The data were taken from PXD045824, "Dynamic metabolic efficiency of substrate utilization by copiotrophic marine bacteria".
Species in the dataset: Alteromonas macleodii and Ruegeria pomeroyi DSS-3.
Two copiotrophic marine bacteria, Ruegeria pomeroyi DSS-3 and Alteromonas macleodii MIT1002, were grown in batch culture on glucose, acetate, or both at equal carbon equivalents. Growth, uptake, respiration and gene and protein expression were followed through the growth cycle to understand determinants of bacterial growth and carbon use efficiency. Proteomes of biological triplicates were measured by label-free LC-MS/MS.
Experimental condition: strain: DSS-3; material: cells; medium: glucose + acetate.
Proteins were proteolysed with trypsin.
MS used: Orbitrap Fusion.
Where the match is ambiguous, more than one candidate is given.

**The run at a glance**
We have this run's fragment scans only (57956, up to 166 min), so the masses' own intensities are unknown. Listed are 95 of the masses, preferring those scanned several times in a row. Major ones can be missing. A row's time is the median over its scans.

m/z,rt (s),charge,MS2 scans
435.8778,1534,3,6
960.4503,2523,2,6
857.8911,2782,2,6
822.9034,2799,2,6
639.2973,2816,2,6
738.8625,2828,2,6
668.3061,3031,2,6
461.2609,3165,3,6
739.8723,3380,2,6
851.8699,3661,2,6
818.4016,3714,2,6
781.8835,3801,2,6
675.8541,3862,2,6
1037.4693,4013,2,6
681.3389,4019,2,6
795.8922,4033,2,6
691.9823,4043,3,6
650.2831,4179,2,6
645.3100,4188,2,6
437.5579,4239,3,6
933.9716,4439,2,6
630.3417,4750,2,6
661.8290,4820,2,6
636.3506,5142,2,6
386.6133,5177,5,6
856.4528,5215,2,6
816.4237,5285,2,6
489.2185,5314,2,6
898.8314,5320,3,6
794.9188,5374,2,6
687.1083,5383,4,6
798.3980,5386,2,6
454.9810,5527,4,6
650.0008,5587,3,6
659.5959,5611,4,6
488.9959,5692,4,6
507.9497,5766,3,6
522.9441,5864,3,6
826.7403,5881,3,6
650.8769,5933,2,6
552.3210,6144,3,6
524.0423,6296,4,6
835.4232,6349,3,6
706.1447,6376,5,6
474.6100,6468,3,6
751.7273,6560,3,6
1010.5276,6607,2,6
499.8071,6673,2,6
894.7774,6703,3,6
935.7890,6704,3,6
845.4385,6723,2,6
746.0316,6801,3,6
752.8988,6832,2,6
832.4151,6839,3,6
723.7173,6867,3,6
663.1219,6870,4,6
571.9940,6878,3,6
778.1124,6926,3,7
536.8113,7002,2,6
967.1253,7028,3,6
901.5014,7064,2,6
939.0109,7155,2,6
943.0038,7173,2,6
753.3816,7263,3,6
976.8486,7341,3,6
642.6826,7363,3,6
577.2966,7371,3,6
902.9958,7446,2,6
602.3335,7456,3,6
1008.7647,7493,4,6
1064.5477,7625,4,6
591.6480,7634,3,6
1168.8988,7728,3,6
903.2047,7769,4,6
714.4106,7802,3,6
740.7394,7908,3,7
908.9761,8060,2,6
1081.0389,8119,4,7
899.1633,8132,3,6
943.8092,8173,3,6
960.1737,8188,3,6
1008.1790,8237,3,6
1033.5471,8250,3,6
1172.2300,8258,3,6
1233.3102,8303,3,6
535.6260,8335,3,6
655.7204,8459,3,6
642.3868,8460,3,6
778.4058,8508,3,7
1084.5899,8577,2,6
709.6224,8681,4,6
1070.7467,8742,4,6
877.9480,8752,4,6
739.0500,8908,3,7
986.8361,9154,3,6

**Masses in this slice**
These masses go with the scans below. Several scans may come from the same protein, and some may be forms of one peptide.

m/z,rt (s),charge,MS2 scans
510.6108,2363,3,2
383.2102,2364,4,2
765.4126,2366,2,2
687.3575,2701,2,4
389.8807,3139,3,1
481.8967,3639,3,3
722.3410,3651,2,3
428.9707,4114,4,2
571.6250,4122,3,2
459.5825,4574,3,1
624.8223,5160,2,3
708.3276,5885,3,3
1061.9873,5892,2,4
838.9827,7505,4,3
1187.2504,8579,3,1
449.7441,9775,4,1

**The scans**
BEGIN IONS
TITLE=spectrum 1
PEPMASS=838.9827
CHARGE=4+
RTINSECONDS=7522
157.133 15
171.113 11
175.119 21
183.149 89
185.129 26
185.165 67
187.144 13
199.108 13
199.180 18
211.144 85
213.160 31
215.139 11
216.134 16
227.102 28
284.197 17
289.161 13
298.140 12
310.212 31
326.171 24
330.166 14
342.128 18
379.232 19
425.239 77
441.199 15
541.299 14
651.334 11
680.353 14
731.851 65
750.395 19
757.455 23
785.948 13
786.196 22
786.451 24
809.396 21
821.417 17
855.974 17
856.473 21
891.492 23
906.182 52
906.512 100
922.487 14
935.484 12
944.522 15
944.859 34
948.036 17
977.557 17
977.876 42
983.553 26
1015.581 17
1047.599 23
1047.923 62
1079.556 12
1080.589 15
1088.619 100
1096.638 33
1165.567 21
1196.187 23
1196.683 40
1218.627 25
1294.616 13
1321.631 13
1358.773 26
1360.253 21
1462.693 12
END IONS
Fragment annotation: 175.119 = y1, 757.455 = y7, 379.232 = y7^2, 1096.638 = y10, 855.974 = y15^2, 891.492 = y16^2, 948.036 = y17^2, 983.553 = y18^2, 1088.619 = y20^2, 1196.187 = y22^2, 1358.773 = y25^2, 906.182 = y25^3, 944.522 = y26^3, 1047.599 = y29^3, 785.948 = y29^4, 213.160 = b2, 310.212 = b3, 185.165 = a2, 326.171 = internal PEV, 342.128 = internal DPE, 425.239 = internal PLVD, 441.199 = internal VDPE, 541.299 = internal PEVSK, 651.334 = internal PLVDPE, 786.196 = y29^4 M+1, 786.451 = y29^4 M+2, 856.473 = y15^2 M+1, 906.512 = y25^3 M+1, 944.859 = y26^3 M+1, 1196.683 = y22^2 M+1
Candidate: VLPLVDPEVSKPIALATLERDPELPTVTALR - 0.90
From: Transcriptional regulator, LysR family (SPO0832, Q5LV70)

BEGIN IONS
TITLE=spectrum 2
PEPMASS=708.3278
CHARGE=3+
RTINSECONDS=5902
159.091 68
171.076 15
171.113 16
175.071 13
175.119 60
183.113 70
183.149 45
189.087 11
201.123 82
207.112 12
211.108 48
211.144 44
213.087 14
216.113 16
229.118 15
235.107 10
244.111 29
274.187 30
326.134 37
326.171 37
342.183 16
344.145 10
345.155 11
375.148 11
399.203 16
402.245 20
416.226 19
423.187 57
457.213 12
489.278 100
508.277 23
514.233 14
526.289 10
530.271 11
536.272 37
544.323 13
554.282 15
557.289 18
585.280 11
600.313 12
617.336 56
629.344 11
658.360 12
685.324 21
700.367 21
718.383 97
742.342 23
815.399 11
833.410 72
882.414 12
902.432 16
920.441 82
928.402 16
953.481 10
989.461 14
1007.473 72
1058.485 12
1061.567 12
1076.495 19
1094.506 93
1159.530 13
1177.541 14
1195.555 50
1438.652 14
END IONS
Fragment annotation: 175.119 = y1, 274.187 = y2, 402.245 = y3, 489.278 = y4, 617.336 = y5, 718.383 = y6, 833.410 = y7, 920.441 = y8, 1007.473 = y9, 1094.506 = y10, 1195.555 = y11, 1438.652 = y13, 229.118 = b2, 344.145 = b3, 554.282 = b5, 685.324 = b6, 742.342 = b7, 600.313 = y5-NH3, 700.367 = y6-H2O, 815.399 = y7-H2O, 902.432 = y8-H2O, 989.461 = y9-H2O, 1076.495 = y10-H2O, 1177.541 = y11-H2O, 211.108 = b2-H2O, 326.134 = b3-H2O, 423.187 = b4-H2O, 536.272 = b5-H2O, 201.123 = a2, 526.289 = a5, 171.076 = internal TS-H2O, 175.071 = internal SS, 183.149 = internal PL-CO, 189.087 = internal TS, 211.144 = internal PL, 213.087 = internal DP, 326.171 = internal DPL, 342.183 = internal PLM, 345.155 = internal GWT, 375.148 = internal MGW, 399.203 = internal PLMG, 457.213 = internal DPLM, 585.280 = internal PLMGW, 159.091 = imm(W)
Candidate: EVDPLMGWTSSSDTQSQVR - 0.99
From: NADH-ubiquinone oxidoreductase family protein (SPO0482, Q5LW61)

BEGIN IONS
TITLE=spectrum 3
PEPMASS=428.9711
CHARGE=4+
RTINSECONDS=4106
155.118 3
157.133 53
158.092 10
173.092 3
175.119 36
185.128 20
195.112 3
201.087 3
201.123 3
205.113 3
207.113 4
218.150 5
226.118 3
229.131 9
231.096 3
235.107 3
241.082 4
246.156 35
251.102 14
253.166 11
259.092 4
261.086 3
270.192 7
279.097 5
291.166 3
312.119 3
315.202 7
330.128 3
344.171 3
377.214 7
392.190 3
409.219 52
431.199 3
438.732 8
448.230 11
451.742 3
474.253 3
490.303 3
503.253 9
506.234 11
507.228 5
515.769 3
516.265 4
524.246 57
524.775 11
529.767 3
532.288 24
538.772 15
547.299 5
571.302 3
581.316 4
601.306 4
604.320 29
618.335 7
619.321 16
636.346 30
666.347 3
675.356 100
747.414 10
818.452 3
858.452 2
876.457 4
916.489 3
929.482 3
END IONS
Fragment annotation: 175.119 = y1, 246.156 = y2, 409.219 = y3, 205.113 = y3^2, 524.246 = y4, 270.192 = b2, 532.288 = b4, 619.321 = b5, 747.414 = b6, 876.457 = b7, 438.732 = b7^2, 503.253 = b8^2, 538.772 = b9^2, 158.092 = y1-NH3, 229.131 = y2-NH3, 392.190 = y3-NH3, 506.234 = y4-H2O, 253.166 = b2-NH3, 601.306 = b5-H2O, 858.452 = b7-H2O, 529.767 = b9-H2O^2, 157.133 = internal AL-CO, 173.092 = internal EA-CO, 185.128 = internal AL, 201.087 = internal EA, 207.113 = internal YA-CO, 231.096 = internal EE-CO, 235.107 = internal YA, 241.082 = internal EE-H2O, 251.102 = internal DY-CO, 259.092 = internal EE, 279.097 = internal DY, 312.119 = internal EEA-H2O, 330.128 = internal EEA
Candidate: LRFDSKEEALDYAR - 0.99
From: NADH-ubiquinone oxidoreductase family protein (SPO0482, Q5LW61)

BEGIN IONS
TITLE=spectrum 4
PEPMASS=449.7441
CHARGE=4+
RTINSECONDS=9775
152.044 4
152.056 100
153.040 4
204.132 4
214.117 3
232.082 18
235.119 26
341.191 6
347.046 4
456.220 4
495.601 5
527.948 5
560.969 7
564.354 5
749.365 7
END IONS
Fragment annotation: 204.132 = y2, 341.191 = y3, 456.220 = y4, 749.365 = y7
Candidate: SKPHVNIGTIGHVDHGK - 0.70; or TKPHVNVGTIGHVDHGK - 0.15
More than one peptide fits the precursor and some of the fragments.
From: Elongation factor Tu (tuf1, Q5LMR5), if the peptide is right

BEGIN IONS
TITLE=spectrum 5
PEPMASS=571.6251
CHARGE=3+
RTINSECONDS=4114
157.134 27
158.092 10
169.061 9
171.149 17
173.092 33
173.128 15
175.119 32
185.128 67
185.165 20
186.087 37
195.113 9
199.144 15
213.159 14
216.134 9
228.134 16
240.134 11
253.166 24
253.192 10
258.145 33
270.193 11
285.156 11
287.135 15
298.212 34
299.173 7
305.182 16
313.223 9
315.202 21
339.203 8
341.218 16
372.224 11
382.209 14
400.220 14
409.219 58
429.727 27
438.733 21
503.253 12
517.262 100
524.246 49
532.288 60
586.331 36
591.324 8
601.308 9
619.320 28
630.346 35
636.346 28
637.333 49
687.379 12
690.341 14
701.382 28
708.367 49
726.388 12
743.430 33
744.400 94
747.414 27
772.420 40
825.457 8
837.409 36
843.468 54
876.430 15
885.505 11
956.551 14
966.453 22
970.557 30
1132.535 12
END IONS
The same neutral mass as scan 3, at another charge and at about the same time. Recurring here: that scan's b4, b5, b6, b7^2, b8^2, y1, y3 and y4.
Fragment annotation: 175.119 = y1, 409.219 = y3, 524.246 = y4, 637.333 = y5, 708.367 = y6, 837.409 = y7, 966.453 = y8, 270.193 = b2, 532.288 = b4, 619.320 = b5, 747.414 = b6, 438.733 = b7^2, 503.253 = b8^2, 158.092 = y1-NH3, 253.166 = b2-NH3, 601.308 = b5-H2O, 429.727 = b7-H2O^2, 591.324 = a5
Candidate: LRFDSKEEALDYAR - 0.99
From: NADH-ubiquinone oxidoreductase family protein (SPO0482, Q5LW61)

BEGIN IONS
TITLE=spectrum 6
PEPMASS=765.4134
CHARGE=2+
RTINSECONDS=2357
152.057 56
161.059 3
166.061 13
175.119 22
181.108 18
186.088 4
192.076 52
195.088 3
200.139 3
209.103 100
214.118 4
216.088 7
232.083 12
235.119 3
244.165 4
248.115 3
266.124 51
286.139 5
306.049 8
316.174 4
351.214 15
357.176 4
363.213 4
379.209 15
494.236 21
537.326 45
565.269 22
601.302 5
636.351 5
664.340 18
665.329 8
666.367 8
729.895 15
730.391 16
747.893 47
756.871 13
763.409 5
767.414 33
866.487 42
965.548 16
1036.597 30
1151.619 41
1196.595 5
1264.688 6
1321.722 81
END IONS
Fragment annotation: 175.119 = y1, 537.326 = y4, 666.367 = y5, 767.414 = y6, 866.487 = y7, 965.548 = y8, 1036.597 = y9, 1151.619 = y10, 1321.722 = y12, 729.895 = y13^2, 209.103 = b2, 266.124 = b3, 379.209 = b4, 494.236 = b5, 565.269 = b6, 664.340 = b7, 763.409 = b8, 248.115 = b3-H2O, 181.108 = a2, 351.214 = a4, 195.088 = internal HG, 235.119 = internal PH, 286.139 = internal GID, 357.176 = internal GIDA, 363.213 = internal PHK, 730.391 = y13^2 M+1
Candidate: AHGIDAVVTEPHKR - 0.99
From: NADH-ubiquinone oxidoreductase family protein (SPO0482, Q5LW61)

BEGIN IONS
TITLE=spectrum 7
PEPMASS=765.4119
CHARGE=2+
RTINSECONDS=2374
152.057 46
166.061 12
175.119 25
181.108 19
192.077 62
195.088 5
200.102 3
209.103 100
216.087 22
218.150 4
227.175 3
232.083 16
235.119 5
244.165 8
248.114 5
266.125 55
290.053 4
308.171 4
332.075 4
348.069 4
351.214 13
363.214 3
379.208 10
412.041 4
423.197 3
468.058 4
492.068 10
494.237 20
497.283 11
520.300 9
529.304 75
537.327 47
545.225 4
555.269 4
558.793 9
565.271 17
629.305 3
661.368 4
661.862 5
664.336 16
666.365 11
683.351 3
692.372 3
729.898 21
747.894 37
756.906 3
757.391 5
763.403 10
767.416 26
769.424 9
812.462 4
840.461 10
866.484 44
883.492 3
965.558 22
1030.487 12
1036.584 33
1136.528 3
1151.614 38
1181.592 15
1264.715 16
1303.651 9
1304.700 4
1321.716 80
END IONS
The same precursor as scan 6 and at about the same time. The peaks in common include that scan's y5, y6, y7, y8, y9, y10, y12 and y13^2.
Fragment annotation: 175.119 = y1, 537.327 = y4, 666.365 = y5, 767.416 = y6, 866.484 = y7, 965.558 = y8, 1036.584 = y9, 1151.614 = y10, 1264.715 = y11, 1321.716 = y12, 661.368 = y12^2, 729.898 = y13^2, 209.103 = b2, 266.125 = b3, 379.208 = b4, 494.237 = b5, 565.271 = b6, 664.336 = b7, 763.403 = b8, 520.300 = y4-NH3, 1304.700 = y12-NH3, 248.114 = b3-H2O, 181.108 = a2, 351.214 = a4, 756.906 = precursor-NH3^2, 195.088 = internal HG, 235.119 = internal PH, 308.171 = internal HGI, 363.214 = internal PHK, 423.197 = internal HGID
Candidate: AHGIDAVVTEPHKR - 0.99
From: NADH-ubiquinone oxidoreductase family protein (SPO0482, Q5LW61)

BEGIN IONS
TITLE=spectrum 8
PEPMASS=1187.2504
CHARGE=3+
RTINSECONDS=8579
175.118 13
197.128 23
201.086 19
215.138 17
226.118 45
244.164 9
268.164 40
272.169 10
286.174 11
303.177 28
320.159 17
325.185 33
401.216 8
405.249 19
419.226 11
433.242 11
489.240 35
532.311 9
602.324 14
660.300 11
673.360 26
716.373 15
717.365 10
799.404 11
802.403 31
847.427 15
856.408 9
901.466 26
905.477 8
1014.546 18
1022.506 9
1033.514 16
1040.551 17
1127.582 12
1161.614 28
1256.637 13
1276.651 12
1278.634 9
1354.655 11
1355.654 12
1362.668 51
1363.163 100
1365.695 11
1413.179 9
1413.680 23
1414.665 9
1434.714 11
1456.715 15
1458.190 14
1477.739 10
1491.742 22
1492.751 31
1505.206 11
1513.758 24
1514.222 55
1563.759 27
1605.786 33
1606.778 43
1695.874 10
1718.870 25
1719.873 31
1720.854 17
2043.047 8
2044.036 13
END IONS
Fragment annotation: no ion series assigned
Candidate: unknown

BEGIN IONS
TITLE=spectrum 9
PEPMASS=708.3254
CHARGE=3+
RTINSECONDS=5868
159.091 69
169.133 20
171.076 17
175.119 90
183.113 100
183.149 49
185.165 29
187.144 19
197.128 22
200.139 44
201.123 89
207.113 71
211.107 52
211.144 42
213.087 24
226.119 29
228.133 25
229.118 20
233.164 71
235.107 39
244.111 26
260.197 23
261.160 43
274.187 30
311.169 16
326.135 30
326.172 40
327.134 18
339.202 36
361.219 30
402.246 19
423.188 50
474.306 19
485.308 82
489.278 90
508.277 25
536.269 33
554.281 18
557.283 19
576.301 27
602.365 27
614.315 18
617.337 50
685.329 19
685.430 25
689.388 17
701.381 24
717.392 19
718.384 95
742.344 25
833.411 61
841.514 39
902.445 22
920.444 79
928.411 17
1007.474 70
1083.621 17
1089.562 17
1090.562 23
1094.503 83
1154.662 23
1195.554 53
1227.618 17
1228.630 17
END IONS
Same precursor as scan 2. The peaks in common include scan 2's y4, y5, y6, y7, y8, y9, y10 and y11.
Fragment annotation: 175.119 = y1, 274.187 = y2, 402.246 = y3, 489.278 = y4, 617.337 = y5, 718.384 = y6, 833.411 = y7, 920.444 = y8, 1007.474 = y9, 1094.503 = y10, 1195.554 = y11, 229.118 = b2, 554.281 = b5, 685.329 = b6, 742.344 = b7, 211.107 = b2-H2O, 326.135 = b3-H2O, 423.188 = b4-H2O, 536.269 = b5-H2O, 201.123 = a2, 183.149 = internal PL-CO, 200.139 = internal QV-CO, 211.144 = internal PL, 213.087 = internal DP, 228.133 = internal QV, 326.172 = internal DPL, 159.091 = imm(W)
Candidate: EVDPLMGWTSSSDTQSQVR - 0.99
From: NADH-ubiquinone oxidoreductase family protein (SPO0482, Q5LW61)

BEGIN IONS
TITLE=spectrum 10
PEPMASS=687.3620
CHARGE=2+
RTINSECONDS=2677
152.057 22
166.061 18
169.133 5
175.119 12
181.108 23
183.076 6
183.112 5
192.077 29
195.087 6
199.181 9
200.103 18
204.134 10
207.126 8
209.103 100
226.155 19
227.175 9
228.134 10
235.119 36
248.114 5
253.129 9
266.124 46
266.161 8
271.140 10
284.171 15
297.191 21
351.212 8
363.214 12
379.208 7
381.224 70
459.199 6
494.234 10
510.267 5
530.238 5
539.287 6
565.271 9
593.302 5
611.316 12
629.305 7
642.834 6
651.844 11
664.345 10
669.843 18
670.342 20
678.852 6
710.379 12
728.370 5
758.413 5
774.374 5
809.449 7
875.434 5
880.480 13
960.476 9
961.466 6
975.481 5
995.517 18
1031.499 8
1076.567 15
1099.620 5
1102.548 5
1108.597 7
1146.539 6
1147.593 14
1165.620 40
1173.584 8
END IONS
Compared with scan 7, the neutral mass is about 156.10 Da lighter. Recurring here: that scan's b2, b3, b4, b5, b6 and b7. Moved by the same mass: that scan's y4 to 381.224 (y3 here), y5 to 510.267 (y4 here), y6 to 611.316 (y5 here), y7 to 710.379 (y6 here), y8 to 809.449 (y7 here).
Fragment annotation: 284.171 = y2, 381.224 = y3, 510.267 = y4, 611.316 = y5, 710.379 = y6, 809.449 = y7, 880.480 = y8, 995.517 = y9, 1108.597 = y10, 1165.620 = y11, 651.844 = y12^2, 209.103 = b2, 266.124 = b3, 379.208 = b4, 494.234 = b5, 565.271 = b6, 664.345 = b7, 266.161 = y2-H2O, 363.214 = y3-H2O, 593.302 = y5-H2O, 642.834 = y12-H2O^2, 248.114 = b3-H2O, 975.481 = b10-H2O, 181.108 = a2, 351.212 = a4, 678.852 = precursor-NH3^2, 195.087 = internal HG, 207.126 = internal PH-CO, 235.119 = internal PH
Candidate: AHGIDAVVTEPHK - 0.99
From: NADH-ubiquinone oxidoreductase family protein (SPO0482, Q5LW61)
Likely also present: AQAAASDNEVLQR, charge 2, m/z 686.84; its peaks: 175.119 = y1, 200.103 = b2, 271.140 = b3, 758.413 = y6, 960.476 = y8, 1102.548 = y10, 1173.584 = y11

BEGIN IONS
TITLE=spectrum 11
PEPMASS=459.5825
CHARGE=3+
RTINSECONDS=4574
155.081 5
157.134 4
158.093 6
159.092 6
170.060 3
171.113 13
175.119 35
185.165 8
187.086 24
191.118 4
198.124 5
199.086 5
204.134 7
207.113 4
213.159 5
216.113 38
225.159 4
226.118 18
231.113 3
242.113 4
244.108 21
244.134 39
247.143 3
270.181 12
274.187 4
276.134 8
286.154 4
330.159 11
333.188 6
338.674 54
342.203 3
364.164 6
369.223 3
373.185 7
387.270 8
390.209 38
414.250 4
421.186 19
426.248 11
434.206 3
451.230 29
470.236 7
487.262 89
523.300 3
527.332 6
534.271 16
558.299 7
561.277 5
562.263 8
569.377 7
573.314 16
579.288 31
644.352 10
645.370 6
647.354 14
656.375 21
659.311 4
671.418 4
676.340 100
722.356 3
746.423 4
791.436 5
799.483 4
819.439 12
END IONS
Fragment annotation: 175.119 = y1, 333.188 = y3, 390.209 = y4, 487.262 = y5, 244.134 = y5^2, 558.299 = y6, 158.093 = b2^2, 414.250 = b3, 527.332 = b4, 656.375 = b5, 819.439 = b6, 373.185 = y4-NH3, 470.236 = y5-NH3, 226.118 = internal APG, 242.113 = internal PGS, 342.203 = internal VLE, 159.092 = imm(W)
Candidate: KWVLEYAPGSAR - 0.99
From: NADH-ubiquinone oxidoreductase family protein (SPO0482, Q5LW61)

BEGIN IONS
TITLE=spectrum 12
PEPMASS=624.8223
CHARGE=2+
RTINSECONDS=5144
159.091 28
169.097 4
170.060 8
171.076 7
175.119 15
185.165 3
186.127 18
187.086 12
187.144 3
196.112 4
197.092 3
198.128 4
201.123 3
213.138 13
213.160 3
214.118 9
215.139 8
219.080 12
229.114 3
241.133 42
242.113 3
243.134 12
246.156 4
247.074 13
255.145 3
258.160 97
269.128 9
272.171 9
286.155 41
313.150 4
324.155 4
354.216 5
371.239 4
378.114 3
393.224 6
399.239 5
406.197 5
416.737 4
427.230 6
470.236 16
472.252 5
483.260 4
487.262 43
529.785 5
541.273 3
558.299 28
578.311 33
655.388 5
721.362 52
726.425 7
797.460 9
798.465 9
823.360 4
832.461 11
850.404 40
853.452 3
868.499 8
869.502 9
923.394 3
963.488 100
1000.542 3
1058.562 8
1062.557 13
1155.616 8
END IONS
Against scan 11, the neutral mass is about 128.10 Da lighter. The peaks in common include that scan's y1, y5 and y6. Moved by the same mass: that scan's b3 to 286.155 (b2 here), b4 to 399.239 (b3 here).
Fragment annotation: 175.119 = y1, 246.156 = y2, 487.262 = y5, 558.299 = y6, 721.362 = y7, 850.404 = y8, 963.488 = y9, 1062.557 = y10, 286.155 = b2, 399.239 = b3, 470.236 = y5-NH3, 541.273 = y6-NH3, 258.160 = a2, 371.239 = a3, 169.097 = internal AP, 185.165 = internal VL-CO, 213.160 = internal VL, 215.139 = internal LE-CO, 242.113 = internal PGS, 243.134 = internal LE, 313.150 = internal APGS, 406.197 = internal LEY, 159.091 = imm(W)
Candidate: WVLEYAPGSAR - 0.99
From: NADH-ubiquinone oxidoreductase family protein (SPO0482, Q5LW61)
Likely also present: DMMAAANAVVPR, charge 2, m/z 623.31; its peaks: 247.074 = b2, 272.171 = y2, 378.114 = b3, 655.388 = y6, 726.425 = y7, 797.460 = y8, 868.499 = y9

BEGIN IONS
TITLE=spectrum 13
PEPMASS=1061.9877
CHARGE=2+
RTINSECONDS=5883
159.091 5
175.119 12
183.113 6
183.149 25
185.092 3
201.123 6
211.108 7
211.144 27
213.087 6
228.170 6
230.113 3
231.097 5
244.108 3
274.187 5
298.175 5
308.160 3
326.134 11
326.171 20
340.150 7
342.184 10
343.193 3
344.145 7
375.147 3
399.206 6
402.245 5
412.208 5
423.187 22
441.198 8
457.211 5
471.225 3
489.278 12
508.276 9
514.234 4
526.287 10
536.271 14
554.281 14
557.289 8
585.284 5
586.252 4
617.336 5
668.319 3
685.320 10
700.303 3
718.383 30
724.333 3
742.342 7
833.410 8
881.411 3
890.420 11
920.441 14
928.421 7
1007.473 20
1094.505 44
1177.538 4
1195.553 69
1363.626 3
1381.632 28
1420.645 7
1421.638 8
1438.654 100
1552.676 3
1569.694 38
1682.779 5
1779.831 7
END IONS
Same neutral mass as scan 2, at another charge and at about the same time. Shared peaks include scan 2's y5, y6, y7, y8, y9, y10, y11 and y13.
Fragment annotation: 175.119 = y1, 274.187 = y2, 402.245 = y3, 489.278 = y4, 617.336 = y5, 718.383 = y6, 833.410 = y7, 920.441 = y8, 1007.473 = y9, 1094.505 = y10, 1195.553 = y11, 1381.632 = y12, 1438.654 = y13, 1569.694 = y14, 1682.779 = y15, 1779.831 = y16, 890.420 = y16^2, 344.145 = b3, 441.198 = b4, 554.281 = b5, 685.320 = b6, 742.342 = b7, 928.421 = b8, 1177.538 = y11-H2O, 1363.626 = y12-H2O, 1420.645 = y13-H2O, 1421.638 = y13-NH3, 1552.676 = y14-NH3, 881.411 = y16-H2O^2, 211.108 = b2-H2O, 326.134 = b3-H2O, 423.187 = b4-H2O, 536.271 = b5-H2O, 724.333 = b7-H2O, 201.123 = a2, 526.287 = a5, 183.149 = internal PL-CO, 185.092 = internal DP-CO, 211.144 = internal PL, 213.087 = internal DP, 230.113 = internal TQ, 244.108 = internal GW, 326.171 = internal DPL, 342.184 = internal PLM, 375.147 = internal MGW, 399.206 = internal PLMG, 457.211 = internal DPLM, 585.284 = internal PLMGW, 159.091 = imm(W)
Candidate: EVDPLMGWTSSSDTQSQVR - 0.99
From: NADH-ubiquinone oxidoreductase family protein (SPO0482, Q5LW61)

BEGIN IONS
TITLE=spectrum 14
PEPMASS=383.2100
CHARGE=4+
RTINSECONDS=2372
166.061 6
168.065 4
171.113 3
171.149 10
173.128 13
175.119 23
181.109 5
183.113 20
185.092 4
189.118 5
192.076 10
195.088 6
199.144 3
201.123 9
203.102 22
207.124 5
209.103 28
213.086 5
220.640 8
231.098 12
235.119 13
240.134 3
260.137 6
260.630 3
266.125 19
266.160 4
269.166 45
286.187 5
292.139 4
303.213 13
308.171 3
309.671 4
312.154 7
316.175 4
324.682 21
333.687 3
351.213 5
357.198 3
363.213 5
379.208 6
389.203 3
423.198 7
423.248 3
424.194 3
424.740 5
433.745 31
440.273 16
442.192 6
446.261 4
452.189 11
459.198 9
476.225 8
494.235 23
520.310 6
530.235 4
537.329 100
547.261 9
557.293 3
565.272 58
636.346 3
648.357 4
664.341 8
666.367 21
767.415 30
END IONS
Same neutral mass as scan 6, in a different charge state and at about the same time. The peaks in common include that scan's b4, b5, b6, b7, y1, y4, y5 and y6.
Fragment annotation: 175.119 = y1, 303.213 = y2, 440.273 = y3, 220.640 = y3^2, 537.329 = y4, 269.166 = y4^2, 666.367 = y5, 333.687 = y5^2, 767.415 = y6, 433.745 = y7^2, 209.103 = b2, 266.125 = b3, 379.208 = b4, 494.235 = b5, 565.272 = b6, 664.341 = b7, 286.187 = y2-NH3, 423.248 = y3-NH3, 648.357 = y5-H2O, 324.682 = y5-H2O^2, 424.740 = y7-H2O^2, 476.225 = b5-H2O, 547.261 = b6-H2O, 181.109 = a2, 351.213 = a4, 636.346 = a7, 171.113 = internal GI, 171.149 = internal VV-CO, 173.128 = internal VT-CO, 183.113 = internal VT-H2O, 195.088 = internal HG, 199.144 = internal VV, 201.123 = internal VT, 203.102 = internal TE-CO, 207.124 = internal PH-CO, 213.086 = internal TE-H2O, 231.098 = internal TE, 235.119 = internal PH, 266.160 = internal HK, 308.171 = internal HGI, 363.213 = internal PHK, 423.198 = internal HGID
Candidate: AHGIDAVVTEPHKR - 0.99
From: NADH-ubiquinone oxidoreductase family protein (SPO0482, Q5LW61)

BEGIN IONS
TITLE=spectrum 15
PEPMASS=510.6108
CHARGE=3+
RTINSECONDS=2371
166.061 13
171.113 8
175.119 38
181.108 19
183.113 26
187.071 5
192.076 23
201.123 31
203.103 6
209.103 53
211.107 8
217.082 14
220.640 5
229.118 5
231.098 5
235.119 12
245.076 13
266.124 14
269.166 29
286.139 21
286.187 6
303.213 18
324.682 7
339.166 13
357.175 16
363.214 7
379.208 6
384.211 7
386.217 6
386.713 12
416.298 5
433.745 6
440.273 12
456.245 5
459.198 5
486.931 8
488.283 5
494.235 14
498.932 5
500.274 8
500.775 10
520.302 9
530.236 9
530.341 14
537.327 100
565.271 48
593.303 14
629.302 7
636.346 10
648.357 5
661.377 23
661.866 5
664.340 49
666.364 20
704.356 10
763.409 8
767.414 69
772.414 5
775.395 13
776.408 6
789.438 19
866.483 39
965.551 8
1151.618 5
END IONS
Same neutral mass as scan 14, in a different charge state and at about the same time. The peaks in common include that scan's y2, y3, y3^2, y4, y4^2, y5, y6 and y7^2.
Fragment annotation: 175.119 = y1, 303.213 = y2, 440.273 = y3, 220.640 = y3^2, 537.327 = y4, 269.166 = y4^2, 666.364 = y5, 767.414 = y6, 384.211 = y6^2, 866.483 = y7, 433.745 = y7^2, 965.551 = y8, 1151.618 = y10, 486.931 = y13^3, 209.103 = b2, 266.124 = b3, 379.208 = b4, 494.235 = b5, 565.271 = b6, 664.340 = b7, 763.409 = b8, 286.187 = y2-NH3, 520.302 = y4-NH3, 648.357 = y5-H2O, 324.682 = y5-H2O^2, 181.108 = a2, 636.346 = a7, 171.113 = internal GI, 183.113 = internal VT-H2O, 187.071 = internal DA, 201.123 = internal VT, 203.103 = internal TE-CO, 229.118 = internal ID, 231.098 = internal TE, 235.119 = internal PH, 286.139 = internal GID, 357.175 = internal GIDA, 363.214 = internal PHK
Candidate: AHGIDAVVTEPHKR - 0.99
From: NADH-ubiquinone oxidoreductase family protein (SPO0482, Q5LW61)

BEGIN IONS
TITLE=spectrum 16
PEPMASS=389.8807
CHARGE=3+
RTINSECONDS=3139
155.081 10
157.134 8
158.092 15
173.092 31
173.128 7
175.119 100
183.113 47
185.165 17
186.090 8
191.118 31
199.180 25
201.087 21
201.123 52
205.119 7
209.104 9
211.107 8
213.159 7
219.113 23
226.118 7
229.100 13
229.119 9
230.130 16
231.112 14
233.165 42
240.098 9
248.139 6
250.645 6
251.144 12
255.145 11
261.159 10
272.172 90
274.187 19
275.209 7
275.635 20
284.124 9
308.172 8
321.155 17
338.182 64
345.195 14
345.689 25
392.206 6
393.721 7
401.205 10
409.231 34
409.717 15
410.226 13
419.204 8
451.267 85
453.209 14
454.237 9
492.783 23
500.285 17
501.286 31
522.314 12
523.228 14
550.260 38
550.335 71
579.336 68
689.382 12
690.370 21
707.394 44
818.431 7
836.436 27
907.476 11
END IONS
Fragment annotation: 175.119 = y1, 272.172 = y2, 409.231 = y3, 205.119 = y3^2, 522.314 = y4, 579.336 = y5, 707.394 = y6, 836.436 = y7, 907.476 = y8, 454.237 = y8^2, 261.159 = b2, 158.092 = y1-NH3, 255.145 = y2-NH3, 392.206 = y3-NH3, 690.370 = y6-NH3, 345.689 = y6-NH3^2, 818.431 = y7-H2O, 409.717 = y7-H2O^2, 233.165 = a2, 308.172 = internal GLH
Candidate: IFAEQGLHPR - 0.99
From: Transcriptional regulator, LysR family (SPO0832, Q5LV70)

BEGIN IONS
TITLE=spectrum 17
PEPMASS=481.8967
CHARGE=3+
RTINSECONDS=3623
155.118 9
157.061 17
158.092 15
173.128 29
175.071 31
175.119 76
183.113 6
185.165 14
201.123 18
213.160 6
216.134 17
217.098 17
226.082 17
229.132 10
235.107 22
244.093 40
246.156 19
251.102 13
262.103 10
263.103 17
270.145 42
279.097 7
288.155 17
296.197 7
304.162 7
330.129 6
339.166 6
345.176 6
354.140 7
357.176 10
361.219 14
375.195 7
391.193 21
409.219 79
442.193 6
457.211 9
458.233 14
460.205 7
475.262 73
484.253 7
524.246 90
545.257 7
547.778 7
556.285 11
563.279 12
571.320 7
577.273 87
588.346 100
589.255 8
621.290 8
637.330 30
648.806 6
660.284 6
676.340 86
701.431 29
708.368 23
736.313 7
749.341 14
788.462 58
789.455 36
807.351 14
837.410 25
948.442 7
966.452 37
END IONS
Against scan 5, this peptide measures about 269.19 Da lighter. The peaks in common include scan 5's y1, y3, y4, y5, y6, y7 and y8. Moved by the same mass: that scan's b4 to 263.103 (b2 here).
Fragment annotation: 175.119 = y1, 246.156 = y2, 409.219 = y3, 524.246 = y4, 637.330 = y5, 708.368 = y6, 837.410 = y7, 966.452 = y8, 547.778 = y9^2, 648.806 = y11^2, 263.103 = b2, 736.313 = b6, 807.351 = b7, 158.092 = y1-NH3, 229.132 = y2-NH3, 948.442 = y8-H2O, 235.107 = a2, 330.129 = internal EEA, 345.176 = internal SKE, 460.205 = internal DSKE
Candidate: FDSKEEALDYAR - 0.99
From: NADH-ubiquinone oxidoreductase family protein (SPO0482, Q5LW61)
Likely also present: SSIVWSER, charge 2, m/z 482.25; its peaks: 175.071 = b2, 288.155 = b3, 304.162 = y2, 391.193 = y3, 577.273 = y4, 676.340 = y5

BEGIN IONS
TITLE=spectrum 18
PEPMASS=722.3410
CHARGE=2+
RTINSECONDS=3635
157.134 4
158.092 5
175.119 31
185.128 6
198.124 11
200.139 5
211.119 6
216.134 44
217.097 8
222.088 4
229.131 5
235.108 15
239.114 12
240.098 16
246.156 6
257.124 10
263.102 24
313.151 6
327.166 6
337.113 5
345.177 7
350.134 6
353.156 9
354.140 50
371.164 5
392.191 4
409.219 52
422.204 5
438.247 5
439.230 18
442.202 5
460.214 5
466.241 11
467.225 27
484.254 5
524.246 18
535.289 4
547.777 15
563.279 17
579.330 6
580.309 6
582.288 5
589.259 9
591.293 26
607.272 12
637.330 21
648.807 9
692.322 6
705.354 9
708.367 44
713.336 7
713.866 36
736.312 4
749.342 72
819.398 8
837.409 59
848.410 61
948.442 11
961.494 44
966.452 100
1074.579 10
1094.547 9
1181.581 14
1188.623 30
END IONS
Same neutral mass as scan 17, in a different charge state and at about the same time. The peaks in common include scan 17's y3, y4, y5, y6, y7, y8, y9^2 and y11^2.
Fragment annotation: 175.119 = y1, 246.156 = y2, 409.219 = y3, 524.246 = y4, 637.330 = y5, 708.367 = y6, 837.409 = y7, 966.452 = y8, 1094.547 = y9, 547.777 = y9^2, 1181.581 = y10, 591.293 = y10^2, 648.807 = y11^2, 263.102 = b2, 350.134 = b3, 607.272 = b5, 736.312 = b6, 158.092 = y1-NH3, 229.131 = y2-NH3, 392.191 = y3-NH3, 819.398 = y7-H2O, 948.442 = y8-H2O, 582.288 = y10-H2O^2, 460.214 = b4-H2O, 589.259 = b5-H2O, 235.108 = a2, 713.336 = precursor-H2O^2, 157.134 = internal AL-CO, 185.128 = internal AL, 198.124 = internal SK-H2O, 216.134 = internal SK, 327.166 = internal SKE-H2O, 345.177 = internal SKE
Candidate: FDSKEEALDYAR - 0.99
From: NADH-ubiquinone oxidoreductase family protein (SPO0482, Q5LW61)

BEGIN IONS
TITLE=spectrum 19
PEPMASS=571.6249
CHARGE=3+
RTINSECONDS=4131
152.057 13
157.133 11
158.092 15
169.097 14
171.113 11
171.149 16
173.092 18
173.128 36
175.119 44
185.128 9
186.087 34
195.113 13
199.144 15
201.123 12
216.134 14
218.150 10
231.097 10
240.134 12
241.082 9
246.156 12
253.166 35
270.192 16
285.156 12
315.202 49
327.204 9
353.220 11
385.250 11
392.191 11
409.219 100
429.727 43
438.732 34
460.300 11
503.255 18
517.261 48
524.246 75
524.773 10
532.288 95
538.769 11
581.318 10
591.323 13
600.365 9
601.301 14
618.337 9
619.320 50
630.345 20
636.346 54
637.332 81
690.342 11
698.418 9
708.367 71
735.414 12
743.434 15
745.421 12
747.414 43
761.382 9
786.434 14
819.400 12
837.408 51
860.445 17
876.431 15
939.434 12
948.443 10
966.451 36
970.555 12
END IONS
Same precursor as scan 5 and at about the same time. Shared peaks include that scan's b8^2, y1, y3, y4, y5, y6, y7 and y8.
Fragment annotation: 175.119 = y1, 246.156 = y2, 409.219 = y3, 524.246 = y4, 637.332 = y5, 708.367 = y6, 837.408 = y7, 966.451 = y8, 270.192 = b2, 532.288 = b4, 619.320 = b5, 747.414 = b6, 438.732 = b7^2, 503.255 = b8^2, 538.769 = b9^2, 158.092 = y1-NH3, 392.191 = y3-NH3, 819.400 = y7-H2O, 948.443 = y8-H2O, 253.166 = b2-NH3, 429.727 = b7-H2O^2, 591.323 = a5, 157.133 = internal AL-CO, 185.128 = internal AL, 216.134 = internal SK
Candidate: LRFDSKEEALDYAR - 0.99
From: NADH-ubiquinone oxidoreductase family protein (SPO0482, Q5LW61)

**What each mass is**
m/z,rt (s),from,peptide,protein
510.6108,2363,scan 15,AHGIDAVVTEPHKR,NADH-ubiquinone oxidoreductase family protein (Q5LW61)
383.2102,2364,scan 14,AHGIDAVVTEPHKR,NADH-ubiquinone oxidoreductase family protein (Q5LW61)
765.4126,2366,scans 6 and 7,AHGIDAVVTEPHKR,NADH-ubiquinone oxidoreductase family protein (Q5LW61)
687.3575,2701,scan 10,AHGIDAVVTEPHK,NADH-ubiquinone oxidoreductase family protein (Q5LW61)
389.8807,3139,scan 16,IFAEQGLHPR,"Transcriptional regulator, LysR family (Q5LV70)"
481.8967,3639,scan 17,FDSKEEALDYAR,NADH-ubiquinone oxidoreductase family protein (Q5LW61)
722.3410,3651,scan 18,FDSKEEALDYAR,NADH-ubiquinone oxidoreductase family protein (Q5LW61)
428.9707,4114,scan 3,LRFDSKEEALDYAR,NADH-ubiquinone oxidoreductase family protein (Q5LW61)
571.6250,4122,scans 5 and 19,LRFDSKEEALDYAR,NADH-ubiquinone oxidoreductase family protein (Q5LW61)
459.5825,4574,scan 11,KWVLEYAPGSAR,NADH-ubiquinone oxidoreductase family protein (Q5LW61)
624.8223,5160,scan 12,WVLEYAPGSAR,NADH-ubiquinone oxidoreductase family protein (Q5LW61)
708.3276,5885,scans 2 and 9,EVDPLMGWTSSSDTQSQVR,NADH-ubiquinone oxidoreductase family protein (Q5LW61)
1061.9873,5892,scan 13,EVDPLMGWTSSSDTQSQVR,NADH-ubiquinone oxidoreductase family protein (Q5LW61)
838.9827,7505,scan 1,VLPLVDPEVSKPIALATLERDPELPTVTALR,"Transcriptional regulator, LysR family (Q5LV70)"
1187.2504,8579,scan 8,no label,-
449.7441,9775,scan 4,SKPHVNIGTIGHVDHGK (uncertain),"tuf1, if the peptide is right"

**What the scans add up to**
- Scans 1 and 16: 2 peptides of Transcriptional regulator, LysR family (SPO0832, Q5LV70). These scans cover residues 199-208 and 248-278 of its 285 residues.
- Scans 2, 3, 5, 6, 7, 9, 10, 11, 12, 13, 14, 15, 17, 18 and 19: 7 peptides of NADH-ubiquinone oxidoreductase family protein (SPO0482, Q5LW61). These scans cover residues 22-80 of its 103 residues.